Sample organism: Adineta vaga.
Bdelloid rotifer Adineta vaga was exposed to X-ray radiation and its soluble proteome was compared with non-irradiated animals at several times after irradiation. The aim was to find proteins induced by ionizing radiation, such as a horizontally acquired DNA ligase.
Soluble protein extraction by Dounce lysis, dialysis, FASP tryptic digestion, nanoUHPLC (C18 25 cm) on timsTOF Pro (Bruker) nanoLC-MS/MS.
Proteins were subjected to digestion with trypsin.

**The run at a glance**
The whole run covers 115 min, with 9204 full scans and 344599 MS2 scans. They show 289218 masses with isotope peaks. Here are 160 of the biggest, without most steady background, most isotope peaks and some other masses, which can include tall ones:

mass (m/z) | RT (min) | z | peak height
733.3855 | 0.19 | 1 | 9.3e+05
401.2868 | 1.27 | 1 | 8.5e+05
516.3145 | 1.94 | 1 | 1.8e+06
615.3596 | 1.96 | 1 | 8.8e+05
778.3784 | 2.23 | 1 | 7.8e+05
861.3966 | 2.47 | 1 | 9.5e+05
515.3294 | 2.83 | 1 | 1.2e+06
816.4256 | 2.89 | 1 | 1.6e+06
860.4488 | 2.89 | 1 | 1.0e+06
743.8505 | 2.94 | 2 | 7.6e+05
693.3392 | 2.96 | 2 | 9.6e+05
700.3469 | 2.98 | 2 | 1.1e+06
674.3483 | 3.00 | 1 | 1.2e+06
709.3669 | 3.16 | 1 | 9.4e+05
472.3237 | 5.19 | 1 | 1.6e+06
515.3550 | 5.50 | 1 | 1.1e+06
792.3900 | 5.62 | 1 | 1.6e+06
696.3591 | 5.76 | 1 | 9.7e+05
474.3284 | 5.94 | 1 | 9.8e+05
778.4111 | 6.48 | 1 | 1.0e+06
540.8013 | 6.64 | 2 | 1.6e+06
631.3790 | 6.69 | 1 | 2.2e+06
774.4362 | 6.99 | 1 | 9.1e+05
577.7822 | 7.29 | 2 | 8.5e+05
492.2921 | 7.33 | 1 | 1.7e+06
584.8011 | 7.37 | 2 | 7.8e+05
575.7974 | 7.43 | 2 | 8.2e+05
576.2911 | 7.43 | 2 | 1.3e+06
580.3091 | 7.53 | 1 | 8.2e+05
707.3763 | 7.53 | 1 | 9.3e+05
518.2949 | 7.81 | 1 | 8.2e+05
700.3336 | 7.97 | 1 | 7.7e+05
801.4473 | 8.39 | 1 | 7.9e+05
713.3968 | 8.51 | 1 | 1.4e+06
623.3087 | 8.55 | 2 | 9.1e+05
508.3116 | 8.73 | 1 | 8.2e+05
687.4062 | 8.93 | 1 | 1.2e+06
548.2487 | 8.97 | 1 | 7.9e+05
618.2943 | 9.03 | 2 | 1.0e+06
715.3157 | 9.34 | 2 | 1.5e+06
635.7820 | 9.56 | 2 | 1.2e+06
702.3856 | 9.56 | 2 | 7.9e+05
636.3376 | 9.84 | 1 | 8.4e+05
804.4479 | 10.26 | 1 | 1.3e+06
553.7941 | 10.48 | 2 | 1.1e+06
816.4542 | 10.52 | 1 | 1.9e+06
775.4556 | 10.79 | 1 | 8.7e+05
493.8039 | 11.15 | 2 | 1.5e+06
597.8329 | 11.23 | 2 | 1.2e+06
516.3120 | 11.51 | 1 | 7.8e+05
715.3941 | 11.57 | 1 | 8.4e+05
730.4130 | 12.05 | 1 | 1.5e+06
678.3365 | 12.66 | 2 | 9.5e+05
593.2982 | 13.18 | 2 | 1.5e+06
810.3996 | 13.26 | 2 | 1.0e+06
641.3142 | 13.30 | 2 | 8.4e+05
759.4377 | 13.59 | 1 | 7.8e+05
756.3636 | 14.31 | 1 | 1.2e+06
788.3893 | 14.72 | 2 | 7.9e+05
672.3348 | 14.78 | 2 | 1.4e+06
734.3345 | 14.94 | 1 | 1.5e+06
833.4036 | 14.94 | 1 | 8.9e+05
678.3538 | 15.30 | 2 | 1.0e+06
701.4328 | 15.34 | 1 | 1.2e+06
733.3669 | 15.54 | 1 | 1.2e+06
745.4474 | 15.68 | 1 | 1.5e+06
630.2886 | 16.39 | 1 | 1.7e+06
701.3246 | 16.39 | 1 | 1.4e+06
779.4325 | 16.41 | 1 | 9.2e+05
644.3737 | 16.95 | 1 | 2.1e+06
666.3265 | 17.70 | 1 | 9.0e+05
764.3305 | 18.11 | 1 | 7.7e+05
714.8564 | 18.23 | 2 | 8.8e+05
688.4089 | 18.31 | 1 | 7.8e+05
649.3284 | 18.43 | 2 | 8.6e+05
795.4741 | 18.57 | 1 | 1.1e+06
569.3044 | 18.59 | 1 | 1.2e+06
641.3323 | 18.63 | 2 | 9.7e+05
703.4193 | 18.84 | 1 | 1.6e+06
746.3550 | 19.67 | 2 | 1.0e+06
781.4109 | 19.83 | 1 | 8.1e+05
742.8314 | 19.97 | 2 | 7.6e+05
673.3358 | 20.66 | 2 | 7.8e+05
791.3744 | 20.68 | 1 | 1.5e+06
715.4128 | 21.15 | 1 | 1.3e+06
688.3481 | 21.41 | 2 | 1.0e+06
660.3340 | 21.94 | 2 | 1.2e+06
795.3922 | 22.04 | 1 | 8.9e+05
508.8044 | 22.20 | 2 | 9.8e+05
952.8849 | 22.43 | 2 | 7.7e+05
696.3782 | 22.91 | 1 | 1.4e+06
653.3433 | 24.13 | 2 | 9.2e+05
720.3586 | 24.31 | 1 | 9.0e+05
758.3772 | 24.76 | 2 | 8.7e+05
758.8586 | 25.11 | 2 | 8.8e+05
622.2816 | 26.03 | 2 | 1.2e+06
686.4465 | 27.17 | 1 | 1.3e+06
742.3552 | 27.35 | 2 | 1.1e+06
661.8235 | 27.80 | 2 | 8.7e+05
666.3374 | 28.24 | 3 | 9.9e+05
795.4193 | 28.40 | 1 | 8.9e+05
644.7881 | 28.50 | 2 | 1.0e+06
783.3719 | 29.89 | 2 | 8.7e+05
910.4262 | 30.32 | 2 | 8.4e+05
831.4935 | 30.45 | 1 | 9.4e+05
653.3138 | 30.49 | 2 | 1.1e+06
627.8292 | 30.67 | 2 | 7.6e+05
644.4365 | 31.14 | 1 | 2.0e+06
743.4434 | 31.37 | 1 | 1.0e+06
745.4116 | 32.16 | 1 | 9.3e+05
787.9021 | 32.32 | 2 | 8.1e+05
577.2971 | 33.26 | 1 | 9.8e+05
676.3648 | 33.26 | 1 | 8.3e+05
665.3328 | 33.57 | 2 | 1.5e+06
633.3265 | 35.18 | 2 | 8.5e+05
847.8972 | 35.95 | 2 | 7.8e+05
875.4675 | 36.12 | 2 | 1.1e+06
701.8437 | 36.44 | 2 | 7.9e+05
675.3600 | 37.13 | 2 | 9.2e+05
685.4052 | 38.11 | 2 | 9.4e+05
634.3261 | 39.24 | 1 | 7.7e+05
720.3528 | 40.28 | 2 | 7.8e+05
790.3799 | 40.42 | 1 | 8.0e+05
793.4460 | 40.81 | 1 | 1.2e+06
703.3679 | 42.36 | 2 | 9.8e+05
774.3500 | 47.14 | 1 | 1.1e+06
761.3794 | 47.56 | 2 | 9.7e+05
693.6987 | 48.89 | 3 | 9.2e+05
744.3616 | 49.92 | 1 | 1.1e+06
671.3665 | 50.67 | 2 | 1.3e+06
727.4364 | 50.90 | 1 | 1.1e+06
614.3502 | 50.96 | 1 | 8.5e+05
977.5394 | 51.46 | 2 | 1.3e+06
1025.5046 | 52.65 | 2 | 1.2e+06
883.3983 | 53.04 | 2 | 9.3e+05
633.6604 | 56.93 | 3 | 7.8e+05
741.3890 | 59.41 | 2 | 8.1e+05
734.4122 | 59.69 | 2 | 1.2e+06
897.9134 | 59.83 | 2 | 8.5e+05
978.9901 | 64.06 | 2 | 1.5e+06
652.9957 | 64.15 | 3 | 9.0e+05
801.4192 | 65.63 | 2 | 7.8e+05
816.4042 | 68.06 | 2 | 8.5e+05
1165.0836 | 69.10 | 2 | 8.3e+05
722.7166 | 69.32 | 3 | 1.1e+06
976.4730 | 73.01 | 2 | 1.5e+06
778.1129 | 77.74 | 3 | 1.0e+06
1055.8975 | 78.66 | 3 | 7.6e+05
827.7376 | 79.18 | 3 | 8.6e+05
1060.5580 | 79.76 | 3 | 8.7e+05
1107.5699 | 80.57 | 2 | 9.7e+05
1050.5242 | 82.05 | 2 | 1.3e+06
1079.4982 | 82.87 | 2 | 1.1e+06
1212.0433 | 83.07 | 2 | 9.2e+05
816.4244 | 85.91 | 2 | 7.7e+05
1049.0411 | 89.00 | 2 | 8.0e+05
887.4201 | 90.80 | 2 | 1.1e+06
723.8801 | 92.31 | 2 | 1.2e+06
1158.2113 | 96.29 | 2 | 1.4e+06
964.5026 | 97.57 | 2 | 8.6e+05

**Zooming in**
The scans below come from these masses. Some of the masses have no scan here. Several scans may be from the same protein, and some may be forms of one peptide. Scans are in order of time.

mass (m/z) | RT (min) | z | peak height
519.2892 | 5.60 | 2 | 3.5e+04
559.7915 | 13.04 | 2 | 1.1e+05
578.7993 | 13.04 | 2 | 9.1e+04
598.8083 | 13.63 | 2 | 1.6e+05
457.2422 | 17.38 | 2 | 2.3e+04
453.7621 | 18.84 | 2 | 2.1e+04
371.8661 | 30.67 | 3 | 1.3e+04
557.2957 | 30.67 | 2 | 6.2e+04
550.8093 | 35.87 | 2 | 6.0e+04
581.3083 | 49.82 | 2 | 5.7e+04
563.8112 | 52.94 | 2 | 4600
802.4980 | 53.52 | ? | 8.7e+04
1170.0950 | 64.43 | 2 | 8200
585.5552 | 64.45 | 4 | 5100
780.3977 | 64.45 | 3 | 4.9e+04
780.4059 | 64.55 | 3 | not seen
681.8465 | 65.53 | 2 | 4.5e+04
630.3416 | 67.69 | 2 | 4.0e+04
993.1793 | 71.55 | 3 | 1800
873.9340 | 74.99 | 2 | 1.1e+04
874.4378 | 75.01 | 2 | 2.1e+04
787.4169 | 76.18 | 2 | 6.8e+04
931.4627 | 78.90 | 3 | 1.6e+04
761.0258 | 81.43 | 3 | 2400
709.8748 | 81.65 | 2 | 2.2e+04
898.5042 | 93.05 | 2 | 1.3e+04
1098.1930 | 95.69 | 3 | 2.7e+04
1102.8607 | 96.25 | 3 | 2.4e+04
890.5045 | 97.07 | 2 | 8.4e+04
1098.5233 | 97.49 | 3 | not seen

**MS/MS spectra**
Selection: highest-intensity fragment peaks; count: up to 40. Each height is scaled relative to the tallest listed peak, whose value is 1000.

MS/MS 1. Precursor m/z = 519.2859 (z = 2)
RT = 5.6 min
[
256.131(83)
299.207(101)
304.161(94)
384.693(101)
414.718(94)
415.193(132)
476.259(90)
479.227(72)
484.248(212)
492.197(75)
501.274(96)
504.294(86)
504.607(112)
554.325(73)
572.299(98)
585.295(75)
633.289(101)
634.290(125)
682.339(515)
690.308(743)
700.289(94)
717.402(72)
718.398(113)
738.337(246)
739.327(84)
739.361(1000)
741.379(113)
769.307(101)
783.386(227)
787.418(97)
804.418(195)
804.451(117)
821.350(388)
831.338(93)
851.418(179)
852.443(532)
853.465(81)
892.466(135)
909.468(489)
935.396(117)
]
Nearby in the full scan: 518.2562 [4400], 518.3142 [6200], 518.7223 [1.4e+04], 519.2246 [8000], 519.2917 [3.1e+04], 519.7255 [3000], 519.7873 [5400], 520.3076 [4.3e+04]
ID: KGIGPTYSSK 0.99
Peak assignments: y4 484.248, y5 585.295, y6 682.339, y7 739.361, y8 852.443, y9 909.468, b3 299.207, b6 554.325, b7 717.402, b8 804.418, int GPT 256.131

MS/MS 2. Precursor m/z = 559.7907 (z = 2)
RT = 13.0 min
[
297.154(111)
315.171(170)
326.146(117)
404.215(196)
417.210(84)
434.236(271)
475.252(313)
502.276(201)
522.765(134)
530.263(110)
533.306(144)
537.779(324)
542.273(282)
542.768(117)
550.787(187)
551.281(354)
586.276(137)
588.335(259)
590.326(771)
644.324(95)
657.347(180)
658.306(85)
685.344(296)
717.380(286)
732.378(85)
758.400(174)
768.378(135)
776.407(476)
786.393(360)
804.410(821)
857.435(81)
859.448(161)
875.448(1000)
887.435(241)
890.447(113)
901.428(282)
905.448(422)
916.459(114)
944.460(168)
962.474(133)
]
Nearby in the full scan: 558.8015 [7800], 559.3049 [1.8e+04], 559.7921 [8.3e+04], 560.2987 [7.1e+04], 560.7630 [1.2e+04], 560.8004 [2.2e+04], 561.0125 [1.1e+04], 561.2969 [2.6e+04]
ID: GREWGVTTGR 0.99
Peak assignments: y4 434.236, y5 533.306, y6 590.326, y7 776.407, y8 905.448, b5 586.276, b6 685.344, b7 786.393, b8 887.435, b9 944.460, y4-NH3 417.210, y7-H2O 758.400, y9-NH3 2+ 522.765, b3-NH3 326.146, b7-H2O 768.378, a6 657.347, a8 859.448, prec-H2O 2+ 550.787, prec-NH3 2+ 551.281

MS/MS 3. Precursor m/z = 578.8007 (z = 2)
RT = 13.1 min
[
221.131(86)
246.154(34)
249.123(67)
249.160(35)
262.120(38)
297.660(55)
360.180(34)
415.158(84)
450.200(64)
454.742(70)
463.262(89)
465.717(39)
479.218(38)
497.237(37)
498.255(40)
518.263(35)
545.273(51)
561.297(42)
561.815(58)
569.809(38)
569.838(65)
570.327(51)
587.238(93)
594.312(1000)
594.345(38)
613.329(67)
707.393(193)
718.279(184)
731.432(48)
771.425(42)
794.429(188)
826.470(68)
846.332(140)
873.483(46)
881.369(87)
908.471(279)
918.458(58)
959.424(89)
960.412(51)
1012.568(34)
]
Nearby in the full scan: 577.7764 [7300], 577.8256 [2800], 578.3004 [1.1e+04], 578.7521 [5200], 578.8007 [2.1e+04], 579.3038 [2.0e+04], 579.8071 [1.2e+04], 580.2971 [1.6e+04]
ID: TFNSLPHNAR 0.99
Peak assignments: y2 246.154, y5 594.312, y5 2+ 297.660, y6 707.393, y7 794.429, y8 908.471, y8 2+ 454.742, b2 249.123, b4 450.200, b5-H2O 545.273, a2 221.131, int FN 262.120

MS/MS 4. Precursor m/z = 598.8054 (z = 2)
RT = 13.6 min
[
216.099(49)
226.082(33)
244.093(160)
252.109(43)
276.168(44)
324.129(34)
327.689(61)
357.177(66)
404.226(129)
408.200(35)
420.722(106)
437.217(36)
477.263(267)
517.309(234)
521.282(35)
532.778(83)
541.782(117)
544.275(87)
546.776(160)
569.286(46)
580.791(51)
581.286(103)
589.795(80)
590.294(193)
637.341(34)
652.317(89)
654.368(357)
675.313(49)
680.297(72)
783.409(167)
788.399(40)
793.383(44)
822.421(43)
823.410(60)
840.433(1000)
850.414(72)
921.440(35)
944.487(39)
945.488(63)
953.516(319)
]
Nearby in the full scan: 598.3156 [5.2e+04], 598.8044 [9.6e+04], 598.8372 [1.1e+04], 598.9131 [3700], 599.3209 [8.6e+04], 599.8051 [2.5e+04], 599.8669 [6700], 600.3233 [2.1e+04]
ID: NEIGEHLQTR 0.99
Peak assignments: y2 276.168, y3 404.226, y4 517.309, y5 654.368, y5 2+ 327.689, y6 783.409, y7 840.433, y7 2+ 420.722, y8 953.516, y8 2+ 477.263, y9 2+ 541.782, b2 244.093, b3 357.177, b6 680.297, b7 793.383, b8 921.440, y5-NH3 637.341, y7-H2O 822.421, y7-NH3 823.410, y9-H2O 2+ 532.778, b2-H2O 226.082, a2 216.099, prec-H2O 2+ 589.795, prec-NH3 2+ 590.294, int GEH 324.129, int IGEH 437.217
Probably co-isolated: NHGVIMPDANK (2+), giving b2 252.109, b4 408.200, b5 521.282, y5 544.275, y6 675.313, y7 788.399, y9 944.487

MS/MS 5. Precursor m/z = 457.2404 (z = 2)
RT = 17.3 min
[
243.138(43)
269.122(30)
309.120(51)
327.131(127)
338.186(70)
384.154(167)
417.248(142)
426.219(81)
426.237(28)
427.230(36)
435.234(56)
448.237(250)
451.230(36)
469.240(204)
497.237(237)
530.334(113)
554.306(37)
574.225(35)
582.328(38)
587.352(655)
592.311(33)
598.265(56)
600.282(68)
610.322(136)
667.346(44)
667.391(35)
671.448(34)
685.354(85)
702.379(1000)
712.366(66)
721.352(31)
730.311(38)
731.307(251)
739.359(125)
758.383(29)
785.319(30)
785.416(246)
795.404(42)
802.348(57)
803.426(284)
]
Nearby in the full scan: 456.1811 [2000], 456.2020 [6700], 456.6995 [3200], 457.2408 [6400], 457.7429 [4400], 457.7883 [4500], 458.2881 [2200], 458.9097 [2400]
ID: unassigned

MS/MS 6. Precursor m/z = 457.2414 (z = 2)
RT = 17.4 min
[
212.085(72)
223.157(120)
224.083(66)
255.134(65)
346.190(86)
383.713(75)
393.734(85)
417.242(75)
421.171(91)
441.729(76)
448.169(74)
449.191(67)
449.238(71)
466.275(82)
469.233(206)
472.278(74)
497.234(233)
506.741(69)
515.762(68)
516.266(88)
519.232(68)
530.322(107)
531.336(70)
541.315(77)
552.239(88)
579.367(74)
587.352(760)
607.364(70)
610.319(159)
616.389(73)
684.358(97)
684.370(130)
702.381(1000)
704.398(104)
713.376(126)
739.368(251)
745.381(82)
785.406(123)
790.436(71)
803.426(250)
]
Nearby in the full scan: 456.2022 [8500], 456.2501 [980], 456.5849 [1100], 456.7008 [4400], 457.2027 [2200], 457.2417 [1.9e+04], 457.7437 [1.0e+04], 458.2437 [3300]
ID: QT[-18.0106]DGLIER 0.75 / QTD[-18.0106]GLIER 0.10
Peak assignments (top candidate): y3 417.242, y4 530.322, y5 587.352, y6 702.381, y7 785.406, b5 497.234, b6 610.319, b7 739.368, y6-H2O 684.370

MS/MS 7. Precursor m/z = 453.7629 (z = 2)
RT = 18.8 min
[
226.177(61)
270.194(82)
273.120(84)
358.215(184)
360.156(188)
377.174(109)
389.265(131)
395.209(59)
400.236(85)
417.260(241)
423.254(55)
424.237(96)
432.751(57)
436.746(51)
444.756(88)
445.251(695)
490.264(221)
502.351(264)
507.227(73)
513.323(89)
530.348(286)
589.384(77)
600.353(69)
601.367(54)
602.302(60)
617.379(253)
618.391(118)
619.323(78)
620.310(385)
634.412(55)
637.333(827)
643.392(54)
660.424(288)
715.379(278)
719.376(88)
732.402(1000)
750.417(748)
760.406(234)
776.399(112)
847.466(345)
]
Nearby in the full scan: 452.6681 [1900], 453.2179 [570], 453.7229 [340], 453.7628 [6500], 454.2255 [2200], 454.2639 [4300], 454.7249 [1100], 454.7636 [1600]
ID: RLFISDR 0.95
Peak assignments: y4 490.264, y5 637.333, y6 750.417, b2 270.194, b3 417.260, b4 530.348, b5 617.379, b6 732.402, y2-NH3 273.120, y3-NH3 360.156, y5-H2O 619.323, y5-NH3 620.310, b3-NH3 400.236, b4-NH3 513.323, b5-NH3 600.353, b6-NH3 715.379, a3 389.265, a4 502.351, a5 589.384, prec-H2O 2+ 444.756, prec-NH3 2+ 445.251

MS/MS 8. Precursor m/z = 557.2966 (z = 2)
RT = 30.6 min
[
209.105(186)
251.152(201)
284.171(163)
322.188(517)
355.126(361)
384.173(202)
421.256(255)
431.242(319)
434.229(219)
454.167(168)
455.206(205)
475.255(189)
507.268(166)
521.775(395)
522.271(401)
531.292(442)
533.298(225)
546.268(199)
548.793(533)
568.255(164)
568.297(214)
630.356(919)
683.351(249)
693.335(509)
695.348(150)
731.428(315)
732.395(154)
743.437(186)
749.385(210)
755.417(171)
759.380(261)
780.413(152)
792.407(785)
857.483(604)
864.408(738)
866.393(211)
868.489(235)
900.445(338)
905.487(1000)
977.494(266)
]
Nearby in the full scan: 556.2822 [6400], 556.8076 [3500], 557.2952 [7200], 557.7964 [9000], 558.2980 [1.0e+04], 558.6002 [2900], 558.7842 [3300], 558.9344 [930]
ID: AHLVFDFHK 0.99
Peak assignments: y2 284.171, y3 431.242, y4 546.268, y5 693.335, y6 792.407, y7 905.487, y8 2+ 521.775, b2 209.105, b3 322.188, b4 421.256, b6 683.351, int LVFD 475.255

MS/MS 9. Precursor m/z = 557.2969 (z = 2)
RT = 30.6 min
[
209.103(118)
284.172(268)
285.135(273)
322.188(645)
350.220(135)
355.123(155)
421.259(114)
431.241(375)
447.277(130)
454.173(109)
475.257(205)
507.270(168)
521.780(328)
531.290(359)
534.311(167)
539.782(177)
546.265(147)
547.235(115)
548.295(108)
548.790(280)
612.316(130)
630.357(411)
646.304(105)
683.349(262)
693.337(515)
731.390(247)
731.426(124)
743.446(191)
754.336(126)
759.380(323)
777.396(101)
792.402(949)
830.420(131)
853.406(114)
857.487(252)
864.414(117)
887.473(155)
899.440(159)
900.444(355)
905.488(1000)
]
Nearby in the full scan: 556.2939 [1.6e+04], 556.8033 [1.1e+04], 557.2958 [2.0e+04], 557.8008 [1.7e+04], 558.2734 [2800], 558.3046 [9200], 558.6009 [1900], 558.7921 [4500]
The same precursor as scan 8 and at about the same time. Recurring here: scan 8's b6, y2, y3, y4, y5, y6, y7 and y8 2+.
ID: AHLVFDFHK 0.99
Peak assignments: y2 284.172, y3 431.241, y4 546.265, y5 693.337, y6 792.402, y7 905.488, y8 2+ 521.780, b2 209.103, b3 322.188, b4 421.259, b6 683.349, b7 830.420, y7-H2O 887.473, prec-H2O 2+ 548.295, prec-NH3 2+ 548.790, int FH 285.135, int HLV 350.220, int LVFD 475.257

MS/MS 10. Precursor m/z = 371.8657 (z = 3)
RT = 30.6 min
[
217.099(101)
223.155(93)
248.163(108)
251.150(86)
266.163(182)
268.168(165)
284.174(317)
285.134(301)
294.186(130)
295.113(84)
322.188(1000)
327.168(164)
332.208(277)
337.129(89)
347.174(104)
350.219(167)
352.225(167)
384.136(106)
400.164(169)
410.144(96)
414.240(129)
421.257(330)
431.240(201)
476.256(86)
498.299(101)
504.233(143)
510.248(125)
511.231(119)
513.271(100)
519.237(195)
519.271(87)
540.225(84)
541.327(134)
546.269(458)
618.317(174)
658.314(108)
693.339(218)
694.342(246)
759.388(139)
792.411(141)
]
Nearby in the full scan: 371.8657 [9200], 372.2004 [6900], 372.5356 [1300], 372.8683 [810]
Same neutral mass as scan 8, at another charge and at about the same time. Shared peaks include that scan's b3, b4, y2, y3, y4, y5 and y6.
ID: AHLVFDFHK 0.99
Peak assignments: y2 284.174, y3 431.240, y4 546.269, y5 693.339, y5 2+ 347.174, y6 792.411, b3 322.188, b4 421.257, y2-H2O 266.163, y8-NH3 2+ 513.271, int HLV 350.219, int DFH 400.164

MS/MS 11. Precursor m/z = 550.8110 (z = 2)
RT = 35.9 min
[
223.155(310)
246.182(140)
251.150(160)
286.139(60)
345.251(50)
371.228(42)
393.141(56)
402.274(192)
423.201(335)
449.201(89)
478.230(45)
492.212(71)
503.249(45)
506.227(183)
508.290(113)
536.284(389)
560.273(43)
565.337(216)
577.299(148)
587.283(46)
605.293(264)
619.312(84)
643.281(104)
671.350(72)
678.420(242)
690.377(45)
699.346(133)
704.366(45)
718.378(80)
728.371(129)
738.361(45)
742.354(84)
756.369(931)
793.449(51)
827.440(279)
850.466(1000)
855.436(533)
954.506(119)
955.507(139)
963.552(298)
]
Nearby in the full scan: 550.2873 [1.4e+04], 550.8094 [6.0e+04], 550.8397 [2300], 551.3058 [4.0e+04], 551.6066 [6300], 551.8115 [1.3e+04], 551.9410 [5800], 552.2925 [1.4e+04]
ID: HIGDIYGVVK 0.99
Peak assignments: y2 246.182, y3 345.251, y4 402.274, y5 565.337, y6 678.420, y7 793.449, y8 850.466, y9 963.552, b2 251.150, b4 423.201, b5 536.284, b6 699.346, b7 756.369, b8 855.436, b9 954.506, b7-H2O 738.361, a2 223.155, a5 508.290, a6 671.350, a7 728.371, a8 827.440, int IGD 286.139, int GDIY 449.201, b9 isotope 955.507

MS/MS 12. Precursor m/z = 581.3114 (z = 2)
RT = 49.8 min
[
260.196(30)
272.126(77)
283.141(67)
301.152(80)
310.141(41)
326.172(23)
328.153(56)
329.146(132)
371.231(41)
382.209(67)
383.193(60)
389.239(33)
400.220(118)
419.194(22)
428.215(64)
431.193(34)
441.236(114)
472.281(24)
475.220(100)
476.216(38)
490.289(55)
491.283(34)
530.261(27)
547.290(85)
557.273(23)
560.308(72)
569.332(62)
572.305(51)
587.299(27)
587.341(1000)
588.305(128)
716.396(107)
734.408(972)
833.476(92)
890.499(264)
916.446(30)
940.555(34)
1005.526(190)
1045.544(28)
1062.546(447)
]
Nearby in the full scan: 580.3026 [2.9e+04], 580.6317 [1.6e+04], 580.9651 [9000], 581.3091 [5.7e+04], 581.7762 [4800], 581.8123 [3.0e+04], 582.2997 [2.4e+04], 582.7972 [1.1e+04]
ID: VGDGVFPTELK 0.99
Peak assignments: y2 260.196, y3 389.239, y4 490.289, y5 587.341, y6 734.408, y7 833.476, y8 890.499, y9 1005.526, y10 1062.546, b3 272.126, b4 329.146, b5 428.215, y3-H2O 371.231, y4-H2O 472.281, y5-H2O 569.332, y6-H2O 716.396, b6-H2O 557.273, a4 301.152, a5 400.220, prec-H2O 2+ 572.305, int PTE-H2O 310.141, int PTE 328.153, int DGVF 419.194, int PTEL 441.236, int FPTE 475.220

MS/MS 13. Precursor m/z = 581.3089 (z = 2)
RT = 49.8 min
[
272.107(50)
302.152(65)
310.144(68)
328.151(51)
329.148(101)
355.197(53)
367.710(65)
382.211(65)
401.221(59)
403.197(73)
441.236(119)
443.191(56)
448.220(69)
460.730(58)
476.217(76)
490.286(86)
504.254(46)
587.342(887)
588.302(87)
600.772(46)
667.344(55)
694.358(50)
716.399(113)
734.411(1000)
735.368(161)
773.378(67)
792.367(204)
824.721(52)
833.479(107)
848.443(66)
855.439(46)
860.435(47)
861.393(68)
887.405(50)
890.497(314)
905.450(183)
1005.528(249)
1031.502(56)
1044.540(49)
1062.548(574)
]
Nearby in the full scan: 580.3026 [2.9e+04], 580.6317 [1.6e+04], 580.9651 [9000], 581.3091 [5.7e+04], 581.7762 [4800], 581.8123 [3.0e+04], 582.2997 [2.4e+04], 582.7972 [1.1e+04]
Same precursor as scan 12 and at about the same time. Shared peaks include scan 12's b4, y4, y5, y6, y7, y8, y9 and y10.
ID: VGDGVFPTELK 0.99
Peak assignments: y4 490.286, y5 587.342, y6 734.411, y6 2+ 367.710, y7 833.479, y8 890.497, y9 1005.528, y10 1062.548, b4 329.148, b8 773.378, y6-H2O 716.399, y10-H2O 1044.540, int PTE 328.151, int GVFP 401.221, int PTEL 441.236

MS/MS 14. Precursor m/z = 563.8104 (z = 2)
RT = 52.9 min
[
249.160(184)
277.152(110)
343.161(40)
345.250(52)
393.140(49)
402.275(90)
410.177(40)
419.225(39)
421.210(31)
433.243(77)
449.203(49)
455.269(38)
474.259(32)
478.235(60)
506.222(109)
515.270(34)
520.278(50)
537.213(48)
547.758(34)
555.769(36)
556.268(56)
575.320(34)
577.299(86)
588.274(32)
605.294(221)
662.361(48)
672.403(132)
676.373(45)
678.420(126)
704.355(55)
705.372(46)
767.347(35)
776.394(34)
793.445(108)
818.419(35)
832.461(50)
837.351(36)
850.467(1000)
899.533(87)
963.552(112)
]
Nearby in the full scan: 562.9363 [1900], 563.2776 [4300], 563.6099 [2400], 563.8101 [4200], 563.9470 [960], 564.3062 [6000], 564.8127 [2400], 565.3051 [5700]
ID: YIGDIYGVVK 0.99
Peak assignments: y3 345.250, y4 402.275, y6 678.420, y7 793.445, y8 850.467, y9 963.552, b2 277.152, b4 449.203, y8-H2O 832.461, a2 249.160, a4 421.210, int YGVV 419.225, int IYGV 433.243

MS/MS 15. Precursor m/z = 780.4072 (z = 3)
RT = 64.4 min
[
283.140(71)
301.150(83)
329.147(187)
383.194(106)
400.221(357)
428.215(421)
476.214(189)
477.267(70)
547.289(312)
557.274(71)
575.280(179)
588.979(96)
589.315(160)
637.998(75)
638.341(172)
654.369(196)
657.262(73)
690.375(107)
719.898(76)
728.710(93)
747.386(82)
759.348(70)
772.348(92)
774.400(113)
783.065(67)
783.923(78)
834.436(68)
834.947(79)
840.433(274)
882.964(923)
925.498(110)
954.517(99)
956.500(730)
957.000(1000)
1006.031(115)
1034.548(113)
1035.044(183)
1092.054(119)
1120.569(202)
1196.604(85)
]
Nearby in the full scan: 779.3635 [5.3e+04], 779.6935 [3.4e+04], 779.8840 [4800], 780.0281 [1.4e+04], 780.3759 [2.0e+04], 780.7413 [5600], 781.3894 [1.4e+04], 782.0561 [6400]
Compared with scan 4, this peptide measures about 1142.60 Da heavier. Recurring here: that scan's y5, y7 and y8 2+.
ID: VGDGVFPTELKNEIGEHLQTR 0.99
Peak assignments: y5 654.369, y7 840.433, y8 2+ 477.267, y10 1196.604, y13 2+ 783.923, y14 2+ 834.436, y15 2+ 882.964, y16 2+ 956.500, y17 2+ 1006.031, y18 2+ 1034.548, y19 2+ 1092.054, y20 2+ 1120.569, y20 3+ 747.386, b4 329.147, b5 428.215, b6 575.280, b6-H2O 557.274, a4 301.150, a5 400.221, a6 547.289, prec-H2O 3+ 774.400, y16 2+ isotope 957.000, y18 2+ isotope 1035.044

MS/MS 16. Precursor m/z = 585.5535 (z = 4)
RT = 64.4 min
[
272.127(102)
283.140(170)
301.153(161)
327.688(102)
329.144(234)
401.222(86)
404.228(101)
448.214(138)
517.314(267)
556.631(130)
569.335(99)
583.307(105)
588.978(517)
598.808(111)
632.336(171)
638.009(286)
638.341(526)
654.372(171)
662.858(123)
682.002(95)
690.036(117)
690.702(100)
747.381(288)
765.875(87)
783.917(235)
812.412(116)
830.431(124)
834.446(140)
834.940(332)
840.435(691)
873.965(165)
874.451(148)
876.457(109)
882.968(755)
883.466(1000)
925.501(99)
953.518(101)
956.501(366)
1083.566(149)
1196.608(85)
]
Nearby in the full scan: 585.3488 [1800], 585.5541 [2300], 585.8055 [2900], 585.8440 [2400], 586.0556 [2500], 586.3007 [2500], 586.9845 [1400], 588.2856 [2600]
The same neutral mass as scan 15, in a different charge state and at about the same time. Shared peaks include that scan's y5, y7, y10, y13 2+, y14 2+, y15 2+, y16 2+ and y20 3+.
ID: VGDGVFPTELKNEIGEHLQTR 0.99
Peak assignments: y3 404.228, y4 517.314, y5 654.372, y5 2+ 327.688, y7 840.435, y8 953.518, y10 1196.608, y10 2+ 598.808, y11 2+ 662.858, y13 2+ 783.917, y14 2+ 834.446, y14 3+ 556.631, y15 2+ 882.968, y15 3+ 588.978, y16 2+ 956.501, y16 3+ 638.009, y18 3+ 690.036, y20 3+ 747.381, b3 272.127, b4 329.144, y15-H2O 2+ 873.965, y15-NH3 2+ 874.451, y19-NH3 2+ 1083.566, a4 301.153, int GVFP 401.222, int PTELK 569.335, y16 3+ isotope 638.341, y15 2+ isotope 883.466

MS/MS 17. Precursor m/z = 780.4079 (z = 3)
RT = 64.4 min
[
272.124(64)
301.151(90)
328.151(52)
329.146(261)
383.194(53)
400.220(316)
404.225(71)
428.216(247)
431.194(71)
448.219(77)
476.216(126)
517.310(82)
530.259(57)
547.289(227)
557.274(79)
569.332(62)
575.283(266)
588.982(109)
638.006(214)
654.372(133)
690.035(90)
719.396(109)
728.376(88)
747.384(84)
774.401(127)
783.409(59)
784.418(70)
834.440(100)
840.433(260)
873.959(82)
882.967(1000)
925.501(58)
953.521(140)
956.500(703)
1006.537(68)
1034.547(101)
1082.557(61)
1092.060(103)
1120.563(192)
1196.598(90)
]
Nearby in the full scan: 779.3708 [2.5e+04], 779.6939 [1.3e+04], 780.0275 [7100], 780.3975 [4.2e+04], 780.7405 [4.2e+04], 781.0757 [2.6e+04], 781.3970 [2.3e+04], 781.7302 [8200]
The same precursor as scan 15 and at about the same time. The peaks in common include scan 15's y10, y14 2+, y15 2+, y16 2+, y18 2+, y19 2+, y20 2+ and y20 3+.
ID: VGDGVFPTELKNEIGEHLQTR 0.99
Peak assignments: y3 404.225, y4 517.310, y5 654.372, y6 783.409, y7 840.433, y8 953.521, y9 1082.557, y10 1196.598, y12 2+ 719.396, y14 2+ 834.440, y15 2+ 882.967, y16 2+ 956.500, y18 2+ 1034.547, y18 3+ 690.035, y19 2+ 1092.060, y19 3+ 728.376, y20 2+ 1120.563, y20 3+ 747.384, b3 272.124, b4 329.146, b5 428.216, b6 575.283, y15-H2O 2+ 873.959, b6-H2O 557.274, a4 301.151, a5 400.220, a6 547.289, prec-H2O 3+ 774.401, int PTE 328.151, int PTELK 569.332

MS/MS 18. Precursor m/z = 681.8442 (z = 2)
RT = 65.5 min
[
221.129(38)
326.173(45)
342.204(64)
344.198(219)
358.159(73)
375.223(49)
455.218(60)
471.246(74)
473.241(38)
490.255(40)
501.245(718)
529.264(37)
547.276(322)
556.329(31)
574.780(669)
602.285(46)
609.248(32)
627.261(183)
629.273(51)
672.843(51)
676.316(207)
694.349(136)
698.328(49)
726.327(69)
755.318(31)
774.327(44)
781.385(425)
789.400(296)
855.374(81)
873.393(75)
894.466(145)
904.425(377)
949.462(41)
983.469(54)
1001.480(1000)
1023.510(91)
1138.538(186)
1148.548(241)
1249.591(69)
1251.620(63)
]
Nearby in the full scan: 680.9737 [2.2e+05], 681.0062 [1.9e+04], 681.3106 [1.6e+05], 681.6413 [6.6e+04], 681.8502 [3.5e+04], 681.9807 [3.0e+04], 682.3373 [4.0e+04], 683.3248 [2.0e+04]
ID: LTFPDLEGDVEK 0.99
Peak assignments: y3 375.223, y4 490.255, y5 547.276, y6 676.316, y7 789.400, y8 904.425, y9 1001.480, y9 2+ 501.245, y10 1148.548, y10 2+ 574.780, y11 1249.591, y5-H2O 529.264, y9-H2O 983.469, b3-H2O 344.198, prec-H2O 2+ 672.843, int PDL 326.173, int DLE 358.159, int PDLE 455.218, int FPDL 473.241, int PDLEGD 627.261

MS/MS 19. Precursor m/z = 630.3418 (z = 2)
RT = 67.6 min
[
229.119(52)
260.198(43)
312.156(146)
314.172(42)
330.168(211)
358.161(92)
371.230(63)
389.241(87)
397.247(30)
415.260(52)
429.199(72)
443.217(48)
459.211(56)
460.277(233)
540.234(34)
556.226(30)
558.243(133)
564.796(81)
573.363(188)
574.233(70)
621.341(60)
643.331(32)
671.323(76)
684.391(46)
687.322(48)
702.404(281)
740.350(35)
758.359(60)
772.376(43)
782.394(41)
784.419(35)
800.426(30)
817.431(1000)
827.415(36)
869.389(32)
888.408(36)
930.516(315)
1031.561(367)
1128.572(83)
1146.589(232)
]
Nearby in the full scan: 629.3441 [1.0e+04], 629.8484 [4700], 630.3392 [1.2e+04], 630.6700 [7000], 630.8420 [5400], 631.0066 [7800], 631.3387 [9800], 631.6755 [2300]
ID: LDTLDELAEIK 0.99
Peak assignments: y2 260.198, y3 389.241, y4 460.277, y5 573.363, y6 702.404, y7 817.431, y8 930.516, y9 1031.561, y10 1146.589, b2 229.119, b3 330.168, b6 687.322, y3-H2O 371.230, y6-H2O 684.391, y10-H2O 1128.572, y10-H2O 2+ 564.796, b3-H2O 312.156, b7-H2O 782.394, prec-H2O 2+ 621.341, int ELA 314.172, int LDE 358.161, int DELA 429.199, int ELAE 443.217, int TLDE 459.211

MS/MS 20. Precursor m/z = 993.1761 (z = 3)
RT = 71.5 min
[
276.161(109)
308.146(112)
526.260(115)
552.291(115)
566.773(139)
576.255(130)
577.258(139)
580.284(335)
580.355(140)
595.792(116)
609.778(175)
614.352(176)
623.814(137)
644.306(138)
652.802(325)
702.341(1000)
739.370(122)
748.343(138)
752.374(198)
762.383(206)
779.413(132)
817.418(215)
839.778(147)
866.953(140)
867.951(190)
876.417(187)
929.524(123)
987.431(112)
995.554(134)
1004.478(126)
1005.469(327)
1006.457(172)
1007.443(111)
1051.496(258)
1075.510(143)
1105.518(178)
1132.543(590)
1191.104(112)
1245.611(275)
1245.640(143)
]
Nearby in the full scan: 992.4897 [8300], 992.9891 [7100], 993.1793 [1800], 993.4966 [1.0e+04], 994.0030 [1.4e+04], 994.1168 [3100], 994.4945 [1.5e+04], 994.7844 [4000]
ID: NSAAVHPFPNPSMVAIVLGAQWGDEGKGK 0.90
Peak assignments: y8 876.417, y9 1004.478, y10 1075.510, y12 1245.611, b6 580.284, b11 1132.543, b11 2+ 566.773, b16 2+ 817.418, b17 2+ 866.953, y23-NH3 2+ 1191.104

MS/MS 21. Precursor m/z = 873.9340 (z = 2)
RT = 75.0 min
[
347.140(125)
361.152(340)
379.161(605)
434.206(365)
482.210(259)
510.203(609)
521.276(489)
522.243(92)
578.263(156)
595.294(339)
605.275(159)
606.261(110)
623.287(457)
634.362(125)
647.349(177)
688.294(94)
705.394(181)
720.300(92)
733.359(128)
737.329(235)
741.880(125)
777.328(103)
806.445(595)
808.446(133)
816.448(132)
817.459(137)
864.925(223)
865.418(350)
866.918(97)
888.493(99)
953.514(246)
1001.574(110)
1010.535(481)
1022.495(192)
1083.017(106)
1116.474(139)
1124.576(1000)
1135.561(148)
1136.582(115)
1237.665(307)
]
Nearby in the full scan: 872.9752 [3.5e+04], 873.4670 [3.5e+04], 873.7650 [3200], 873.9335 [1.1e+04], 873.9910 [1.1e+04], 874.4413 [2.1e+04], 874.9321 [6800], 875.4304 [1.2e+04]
ID: YTNMINGFTALC[+57.0215]LTK 0.99
Peak assignments: y4 521.276, y5 634.362, y6 705.394, y7 806.445, y8 953.514, y9 1010.535, y10 1124.576, y11 1237.665, y13 2+ 741.880, b3 379.161, b4 510.203, b5 623.287, b6 737.329, y13-NH3 2+ 733.359, b3-H2O 361.152, b5-H2O 605.275, b5-NH3 606.261, b6-NH3 720.300, b7-NH3 777.328, a4 482.210, a5 595.294, prec-H2O 2+ 864.925, prec-NH3 2+ 865.418, int TNM 347.140

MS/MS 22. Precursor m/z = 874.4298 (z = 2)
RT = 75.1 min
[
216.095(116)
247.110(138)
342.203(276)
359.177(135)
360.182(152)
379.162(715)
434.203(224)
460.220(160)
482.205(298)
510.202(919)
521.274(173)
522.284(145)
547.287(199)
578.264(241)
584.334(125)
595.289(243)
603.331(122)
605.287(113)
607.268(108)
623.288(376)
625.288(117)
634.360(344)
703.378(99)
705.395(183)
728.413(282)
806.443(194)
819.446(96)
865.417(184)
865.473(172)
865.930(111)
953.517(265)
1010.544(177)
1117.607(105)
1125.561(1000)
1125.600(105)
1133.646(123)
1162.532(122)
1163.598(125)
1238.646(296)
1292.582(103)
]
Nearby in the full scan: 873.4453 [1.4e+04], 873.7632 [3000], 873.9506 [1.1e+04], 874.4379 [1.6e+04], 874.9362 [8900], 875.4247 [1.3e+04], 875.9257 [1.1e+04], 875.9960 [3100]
Compared with scan 21, this peptide measures about 0.99 Da heavier. Recurring here: scan 21's b4, b5, y4, y5, y6, y7, y8 and y9. Moved by the same mass: scan 21's y10 to 1125.561, y11 to 1238.646.
ID: YTNMIN[+0.9840]GFTALC[+57.0215]LTK 0.99
Peak assignments: y4 521.274, y5 634.360, y6 705.395, y7 806.443, y8 953.517, y9 1010.544, y10 1125.561, y11 1238.646, b3 379.162, b4 510.202, b5 623.288, b2-H2O 247.110, a4 482.205, a5 595.289, prec-H2O 2+ 865.417, int NMI 359.177, int TNMI 460.220

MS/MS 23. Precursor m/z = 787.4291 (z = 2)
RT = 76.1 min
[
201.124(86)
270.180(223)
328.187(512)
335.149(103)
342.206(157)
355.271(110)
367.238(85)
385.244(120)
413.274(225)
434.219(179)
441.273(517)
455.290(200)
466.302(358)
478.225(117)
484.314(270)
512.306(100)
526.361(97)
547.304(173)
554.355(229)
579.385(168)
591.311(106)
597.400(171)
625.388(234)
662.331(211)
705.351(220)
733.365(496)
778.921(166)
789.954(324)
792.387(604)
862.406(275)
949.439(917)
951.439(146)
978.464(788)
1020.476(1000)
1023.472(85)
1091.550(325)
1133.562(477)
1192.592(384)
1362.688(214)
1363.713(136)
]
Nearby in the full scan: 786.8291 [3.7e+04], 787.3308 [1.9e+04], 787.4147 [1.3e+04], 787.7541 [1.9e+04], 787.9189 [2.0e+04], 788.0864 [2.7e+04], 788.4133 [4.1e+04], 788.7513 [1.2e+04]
ID: LVDLLASEADIVC[+57.0215]R 0.90
Peak assignments: y2 335.149, y3 434.219, y4 547.304, y5 662.331, y6 733.365, y7 862.406, y8 949.439, y9 1020.476, y10 1133.562, b3 328.187, b4 441.273, b5 554.355, b6 625.388, a4 413.274, a5 526.361, int LLAS 385.244
Probably co-isolated: IVGLTIWSNLSSER (2+), giving b3 270.180, y4 478.225, b5 484.314, y5 591.311, b6 597.400, y6 705.351, y7 792.387, y8 978.464, y9 1091.550, y10 1192.592

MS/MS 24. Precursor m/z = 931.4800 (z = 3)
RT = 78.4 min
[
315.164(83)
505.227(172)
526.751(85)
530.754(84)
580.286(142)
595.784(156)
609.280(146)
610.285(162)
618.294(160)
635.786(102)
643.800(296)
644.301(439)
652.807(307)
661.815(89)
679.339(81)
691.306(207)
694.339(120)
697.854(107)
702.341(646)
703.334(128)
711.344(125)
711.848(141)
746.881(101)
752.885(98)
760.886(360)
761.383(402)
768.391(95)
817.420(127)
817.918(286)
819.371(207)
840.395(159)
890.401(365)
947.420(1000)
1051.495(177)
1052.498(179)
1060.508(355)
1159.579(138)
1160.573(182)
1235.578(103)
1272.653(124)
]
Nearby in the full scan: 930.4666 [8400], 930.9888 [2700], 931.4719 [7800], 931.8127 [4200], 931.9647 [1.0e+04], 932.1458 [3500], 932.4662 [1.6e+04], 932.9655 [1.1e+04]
Compared with scan 20, this peptide measures about 185.09 Da lighter. Shared peaks include that scan's b6 and b16 2+. Moved by the same mass: scan 20's y9 to 819.371 (y7 here), y12 to 1060.508 (y10 here).
ID: NSAAVHPFPNPSMVAIVLGAQWGDEGK 0.90
Peak assignments: y5 505.227, y6 691.306, y7 819.371, y8 890.401, y9 947.420, y10 1060.508, y10 2+ 530.754, y11 1159.579, y12 1272.653, b6 580.286, b16 2+ 817.420, y3-H2O 315.164, y11 isotope 1160.573

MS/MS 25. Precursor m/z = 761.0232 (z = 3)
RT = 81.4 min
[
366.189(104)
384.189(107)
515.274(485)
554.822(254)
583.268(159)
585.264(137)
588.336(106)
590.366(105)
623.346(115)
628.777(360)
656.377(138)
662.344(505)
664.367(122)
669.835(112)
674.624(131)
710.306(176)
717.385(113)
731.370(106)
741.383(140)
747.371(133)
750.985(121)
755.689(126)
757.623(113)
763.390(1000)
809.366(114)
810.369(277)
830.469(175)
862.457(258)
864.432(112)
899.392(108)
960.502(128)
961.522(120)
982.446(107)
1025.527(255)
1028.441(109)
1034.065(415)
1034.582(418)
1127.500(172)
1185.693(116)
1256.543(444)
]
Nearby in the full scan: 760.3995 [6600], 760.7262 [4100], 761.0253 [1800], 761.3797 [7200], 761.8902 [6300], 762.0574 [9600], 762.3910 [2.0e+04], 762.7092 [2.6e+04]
ID: SVDTMHDIEVEYVTFPGWR 0.90
Peak assignments: y4 515.274, y5 662.344, y6 763.390, y7 862.457, y8 1025.527, b8 899.392, b9 1028.441, b10 1127.500, b11 1256.543, b11 2+ 628.777, b12 2+ 710.306, b14 2+ 810.369

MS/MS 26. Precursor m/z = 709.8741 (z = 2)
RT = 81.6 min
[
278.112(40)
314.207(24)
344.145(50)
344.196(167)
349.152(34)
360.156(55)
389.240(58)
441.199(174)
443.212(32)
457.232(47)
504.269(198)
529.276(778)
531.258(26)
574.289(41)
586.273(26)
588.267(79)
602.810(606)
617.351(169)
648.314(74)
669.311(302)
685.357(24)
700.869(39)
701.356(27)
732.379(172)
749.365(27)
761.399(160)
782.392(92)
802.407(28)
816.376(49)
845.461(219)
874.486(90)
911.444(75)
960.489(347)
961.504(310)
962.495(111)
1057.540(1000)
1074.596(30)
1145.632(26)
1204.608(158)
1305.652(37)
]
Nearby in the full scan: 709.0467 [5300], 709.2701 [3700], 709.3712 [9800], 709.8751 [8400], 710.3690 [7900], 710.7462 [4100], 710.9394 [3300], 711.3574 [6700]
ID: LTFPDLDIDIEK 0.50 / LTFPDLDLDIEK 0.50
Peak assignments (top candidate): y3 389.240, y4 504.269, y5 617.351, y6 732.379, y7 845.461, y8 960.489, y9 1057.540, y9 2+ 529.276, y10 1204.608, y10 2+ 602.810, y11 1305.652, b5 574.289, b7 802.407, b3-H2O 344.196, prec-H2O 2+ 700.869, prec-NH3 2+ 701.356, int DLD 344.145, int FPD 360.156, int PDLD 441.199, int DLDI 457.232, int PDLDID 669.311

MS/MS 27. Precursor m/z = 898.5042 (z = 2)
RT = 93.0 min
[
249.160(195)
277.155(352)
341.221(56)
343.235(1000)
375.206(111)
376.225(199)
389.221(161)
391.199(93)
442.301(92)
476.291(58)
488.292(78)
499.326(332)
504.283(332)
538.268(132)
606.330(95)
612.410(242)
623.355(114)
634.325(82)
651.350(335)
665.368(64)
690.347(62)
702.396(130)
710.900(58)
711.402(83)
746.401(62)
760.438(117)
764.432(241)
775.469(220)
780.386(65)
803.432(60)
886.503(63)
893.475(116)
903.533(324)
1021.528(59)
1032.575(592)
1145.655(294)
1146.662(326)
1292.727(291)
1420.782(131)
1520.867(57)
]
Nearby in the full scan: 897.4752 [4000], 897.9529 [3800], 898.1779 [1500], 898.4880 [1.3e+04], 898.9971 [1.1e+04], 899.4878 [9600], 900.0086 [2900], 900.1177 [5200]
ID: LYVQFIEQYLGVPVK 0.99
Peak assignments: y3 343.235, y4 442.301, y5 499.326, y6 612.410, y7 775.469, y8 903.533, y9 1032.575, y10 1145.655, y11 1292.727, y12 1420.782, y12 2+ 710.900, y13 2+ 760.438, b2 277.155, b3 376.225, b4 504.283, b5 651.350, b6 764.432, b7 893.475, b8 1021.528, y8-NH3 886.503, y12-NH3 2+ 702.396, b5-NH3 634.325, a2 249.160, a4 476.291, a5 623.355, int VQF 375.206, int QFI 389.221, int YVQ 391.199, int YVQF 538.268, y12 2+ isotope 711.402, y10 isotope 1146.662

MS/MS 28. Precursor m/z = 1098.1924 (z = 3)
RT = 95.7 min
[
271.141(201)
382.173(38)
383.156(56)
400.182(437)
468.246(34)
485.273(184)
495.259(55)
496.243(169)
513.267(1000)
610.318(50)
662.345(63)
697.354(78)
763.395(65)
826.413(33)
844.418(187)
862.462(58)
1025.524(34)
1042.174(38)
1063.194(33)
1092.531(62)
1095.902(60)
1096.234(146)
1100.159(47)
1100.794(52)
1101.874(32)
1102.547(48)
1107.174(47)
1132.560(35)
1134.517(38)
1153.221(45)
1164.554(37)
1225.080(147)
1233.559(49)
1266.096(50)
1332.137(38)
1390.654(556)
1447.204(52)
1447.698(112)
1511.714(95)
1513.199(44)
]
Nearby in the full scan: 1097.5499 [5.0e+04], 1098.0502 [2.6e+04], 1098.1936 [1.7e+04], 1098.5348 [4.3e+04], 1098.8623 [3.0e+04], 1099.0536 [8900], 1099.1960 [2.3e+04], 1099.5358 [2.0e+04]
Relative to scan 25, this peptide measures about 1011.51 Da heavier. Shared peaks include scan 25's y5, y6, y7 and y8. Shifted by that mass, divided by the ion's charge: scan 25's b11 2+ to 1134.517 (b21 2+ here).
ID: NGVELPSFPASVDTMHDIEVEYVTFPGWR 0.90
Peak assignments: y5 662.345, y6 763.395, y7 862.462, y8 1025.524, y21 2+ 1225.080, y24 2+ 1390.654, y25 2+ 1447.204, y26 2+ 1511.714, b3 271.141, b4 400.182, b5 513.267, b6 610.318, b7 697.354, b8 844.418, b21 2+ 1134.517, b4-H2O 382.173, b4-NH3 383.156, b5-H2O 495.259, b5-NH3 496.243, b8-H2O 826.413, a5 485.273, prec-NH3 3+ 1092.531, y25 2+ isotope 1447.698

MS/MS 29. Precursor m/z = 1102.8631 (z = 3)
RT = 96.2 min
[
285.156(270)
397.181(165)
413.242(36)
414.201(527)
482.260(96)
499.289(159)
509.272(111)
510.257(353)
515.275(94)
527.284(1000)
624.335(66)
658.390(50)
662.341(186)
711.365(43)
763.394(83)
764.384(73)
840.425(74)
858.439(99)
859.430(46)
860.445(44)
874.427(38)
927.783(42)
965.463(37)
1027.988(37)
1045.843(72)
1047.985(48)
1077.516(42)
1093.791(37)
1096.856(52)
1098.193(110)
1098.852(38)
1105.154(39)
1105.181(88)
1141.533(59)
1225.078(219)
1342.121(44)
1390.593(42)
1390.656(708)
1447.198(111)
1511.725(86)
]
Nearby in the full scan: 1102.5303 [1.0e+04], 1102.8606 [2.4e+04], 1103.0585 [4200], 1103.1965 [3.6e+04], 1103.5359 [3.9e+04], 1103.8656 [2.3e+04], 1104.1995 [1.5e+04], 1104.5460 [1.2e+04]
ID: unidentified

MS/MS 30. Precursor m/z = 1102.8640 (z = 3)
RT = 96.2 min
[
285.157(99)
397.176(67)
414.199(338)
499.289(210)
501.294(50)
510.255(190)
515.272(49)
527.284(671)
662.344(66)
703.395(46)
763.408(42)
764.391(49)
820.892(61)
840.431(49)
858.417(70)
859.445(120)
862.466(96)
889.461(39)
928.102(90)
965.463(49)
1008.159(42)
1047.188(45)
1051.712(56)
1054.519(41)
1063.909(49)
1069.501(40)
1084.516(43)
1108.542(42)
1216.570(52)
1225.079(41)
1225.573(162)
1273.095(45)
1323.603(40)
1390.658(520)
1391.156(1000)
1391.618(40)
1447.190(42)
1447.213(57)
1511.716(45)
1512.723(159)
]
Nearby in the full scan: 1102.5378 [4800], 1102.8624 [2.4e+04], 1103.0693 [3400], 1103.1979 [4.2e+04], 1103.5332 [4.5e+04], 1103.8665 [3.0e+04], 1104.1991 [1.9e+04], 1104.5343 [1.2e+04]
ID: no confident match

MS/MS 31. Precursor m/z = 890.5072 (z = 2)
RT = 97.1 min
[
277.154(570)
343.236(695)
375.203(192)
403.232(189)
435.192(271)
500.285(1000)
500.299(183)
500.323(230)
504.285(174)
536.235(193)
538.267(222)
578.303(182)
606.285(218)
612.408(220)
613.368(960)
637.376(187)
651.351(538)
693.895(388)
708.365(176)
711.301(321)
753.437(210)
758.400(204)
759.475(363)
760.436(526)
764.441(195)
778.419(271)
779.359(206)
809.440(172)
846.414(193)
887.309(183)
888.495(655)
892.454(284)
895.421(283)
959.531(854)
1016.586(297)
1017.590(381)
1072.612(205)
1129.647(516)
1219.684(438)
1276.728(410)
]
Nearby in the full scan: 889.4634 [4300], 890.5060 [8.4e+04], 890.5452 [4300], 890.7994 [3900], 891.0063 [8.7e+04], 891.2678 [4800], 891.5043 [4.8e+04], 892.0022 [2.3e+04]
ID: LYVQFIEQFLGVPVK 0.99
Peak assignments: y3 343.236, y6 612.408, y7 759.475, y9 1016.586, y10 1129.647, y11 1276.728, b2 277.154, b4 504.285, b5 651.351, b6 764.441, y9-NH3 2+ 500.285, y12-H2O 2+ 693.895, int VQF 375.203, int YVQF 538.267

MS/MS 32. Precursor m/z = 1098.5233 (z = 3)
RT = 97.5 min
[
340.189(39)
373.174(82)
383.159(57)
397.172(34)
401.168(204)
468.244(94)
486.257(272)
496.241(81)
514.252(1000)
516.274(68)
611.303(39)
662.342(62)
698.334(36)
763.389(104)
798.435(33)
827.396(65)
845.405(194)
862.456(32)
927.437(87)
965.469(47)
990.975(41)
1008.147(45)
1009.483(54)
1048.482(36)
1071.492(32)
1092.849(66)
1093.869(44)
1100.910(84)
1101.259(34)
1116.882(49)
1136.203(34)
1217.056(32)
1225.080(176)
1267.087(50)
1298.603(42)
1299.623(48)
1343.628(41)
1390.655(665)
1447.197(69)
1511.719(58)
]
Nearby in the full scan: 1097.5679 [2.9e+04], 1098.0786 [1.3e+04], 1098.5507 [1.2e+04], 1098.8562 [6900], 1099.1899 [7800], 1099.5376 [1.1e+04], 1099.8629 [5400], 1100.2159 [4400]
Compared with scan 28, this peptide measures about 0.99 Da heavier. Shared peaks include that scan's y5, y6, y7, y21 2+, y24 2+, y25 2+ and y26 2+. Shifted by that mass: scan 28's b4 to 401.168, b5 to 514.252, b6 to 611.303, b7 to 698.334, b8 to 845.405.
ID: N[+0.9840]GVELPSFPASVDTMHDIEVEYVTFPGWR 0.85
Peak assignments: y5 662.342, y6 763.389, y7 862.456, y21 2+ 1225.080, y22 2+ 1298.603, y24 2+ 1390.655, y25 2+ 1447.197, y26 2+ 1511.719, y26 3+ 1008.147, b4 401.168, b5 514.252, b6 611.303, b7 698.334, b8 845.405, b4-H2O 383.159, b5-H2O 496.241, b8-H2O 827.396, a4 373.174, a5 486.257, prec-NH3 3+ 1092.849, int ELP 340.189

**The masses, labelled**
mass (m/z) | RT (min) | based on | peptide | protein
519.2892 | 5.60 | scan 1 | KGIGPTYSSK | Adenylosuccinate synthetase (A0A814JEU5)
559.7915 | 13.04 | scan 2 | GREWGVTTGR | Adenylosuccinate synthetase (A0A814JEU5)
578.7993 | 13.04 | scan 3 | TFNSLPHNAR | Adenylosuccinate synthetase (A0A814JEU5)
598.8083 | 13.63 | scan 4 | NEIGEHLQTR | Adenylosuccinate synthetase (A0A814JEU5)
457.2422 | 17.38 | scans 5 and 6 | QT[-18.0106]DGLIER (site uncertain) | Adenylosuccinate synthetase (A0A814JEU5)
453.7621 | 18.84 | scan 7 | RLFISDR | Adenylosuccinate synthetase (A0A814JEU5)
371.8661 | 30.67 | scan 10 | AHLVFDFHK | Adenylosuccinate synthetase (A0A814JEU5)
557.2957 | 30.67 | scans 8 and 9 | AHLVFDFHK | Adenylosuccinate synthetase (A0A814JEU5)
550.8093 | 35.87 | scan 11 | HIGDIYGVVK | Adenylosuccinate synthetase (A0A814JEU5)
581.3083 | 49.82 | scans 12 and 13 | VGDGVFPTELK | Adenylosuccinate synthetase (A0A814JEU5)
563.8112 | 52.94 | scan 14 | YIGDIYGVVK | a variant or close relative of Adenylosuccinate synthetase (A0A814JEU5)
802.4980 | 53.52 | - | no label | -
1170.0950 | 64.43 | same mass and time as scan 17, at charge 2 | VGDGVFPTELKNEIGEHLQTR | Adenylosuccinate synthetase (A0A814JEU5)
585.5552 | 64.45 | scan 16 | VGDGVFPTELKNEIGEHLQTR | Adenylosuccinate synthetase (A0A814JEU5)
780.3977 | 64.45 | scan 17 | VGDGVFPTELKNEIGEHLQTR | Adenylosuccinate synthetase (A0A814JEU5)
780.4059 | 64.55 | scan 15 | VGDGVFPTELKNEIGEHLQTR | Adenylosuccinate synthetase (A0A814JEU5)
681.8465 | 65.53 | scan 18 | LTFPDLEGDVEK | a variant or close relative of Adenylosuccinate synthetase (A0A814JEU5)
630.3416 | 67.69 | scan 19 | LDTLDELAEIK | Adenylosuccinate synthetase (A0A814JEU5)
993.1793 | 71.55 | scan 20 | NSAAVHPFPNPSMVAIVLGAQWGDEGKGK | a variant or close relative of Adenylosuccinate synthetase (A0A814JEU5)
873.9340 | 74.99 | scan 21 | YTNMINGFTALC[+57.0215]LTK | Adenylosuccinate synthetase (A0A814JEU5)
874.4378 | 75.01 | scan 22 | YTNMIN[+0.9840]GFTALC[+57.0215]LTK | Adenylosuccinate synthetase (A0A814JEU5)
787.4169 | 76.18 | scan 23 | LVDLLASEADIVC[+57.0215]R | Adenylosuccinate synthetase (A0A814JEU5)
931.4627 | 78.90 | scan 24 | NSAAVHPFPNPSMVAIVLGAQWGDEGK | a variant or close relative of Adenylosuccinate synthetase (A0A814JEU5)
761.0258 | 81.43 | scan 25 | SVDTMHDIEVEYVTFPGWR | a variant or close relative of Adenylosuccinate synthetase (A0A814JEU5)
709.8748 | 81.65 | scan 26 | LTFPDLDIDIEK (I or L uncertain) | a variant or close relative of Adenylosuccinate synthetase (A0A814JEU5)
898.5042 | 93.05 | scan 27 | LYVQFIEQYLGVPVK | Adenylosuccinate synthetase (A0A814JEU5)
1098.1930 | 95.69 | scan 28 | NGVELPSFPASVDTMHDIEVEYVTFPGWR | a variant or close relative of Adenylosuccinate synthetase (A0A814JEU5)
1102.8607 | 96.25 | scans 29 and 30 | no label | -
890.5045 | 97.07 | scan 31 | LYVQFIEQFLGVPVK | a variant or close relative of Adenylosuccinate synthetase (A0A814JEU5)
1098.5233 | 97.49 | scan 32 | N[+0.9840]GVELPSFPASVDTMHDIEVEYVTFPGWR | a variant or close relative of Adenylosuccinate synthetase (A0A814JEU5)

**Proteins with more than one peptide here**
- Scans 1, 2, 3, 4, 6, 7, 8, 9, 10, 11, 12, 13, 14, 15, 16, 17, 18, 19, 20, 21, 22, 23, 24, 25, 26, 27, 28, 31 and 32: 22 peptides of Adenylosuccinate synthetase (XAT740_LOCUS15001, A0A814JEU5, Adineta ricciae) or of its close relatives.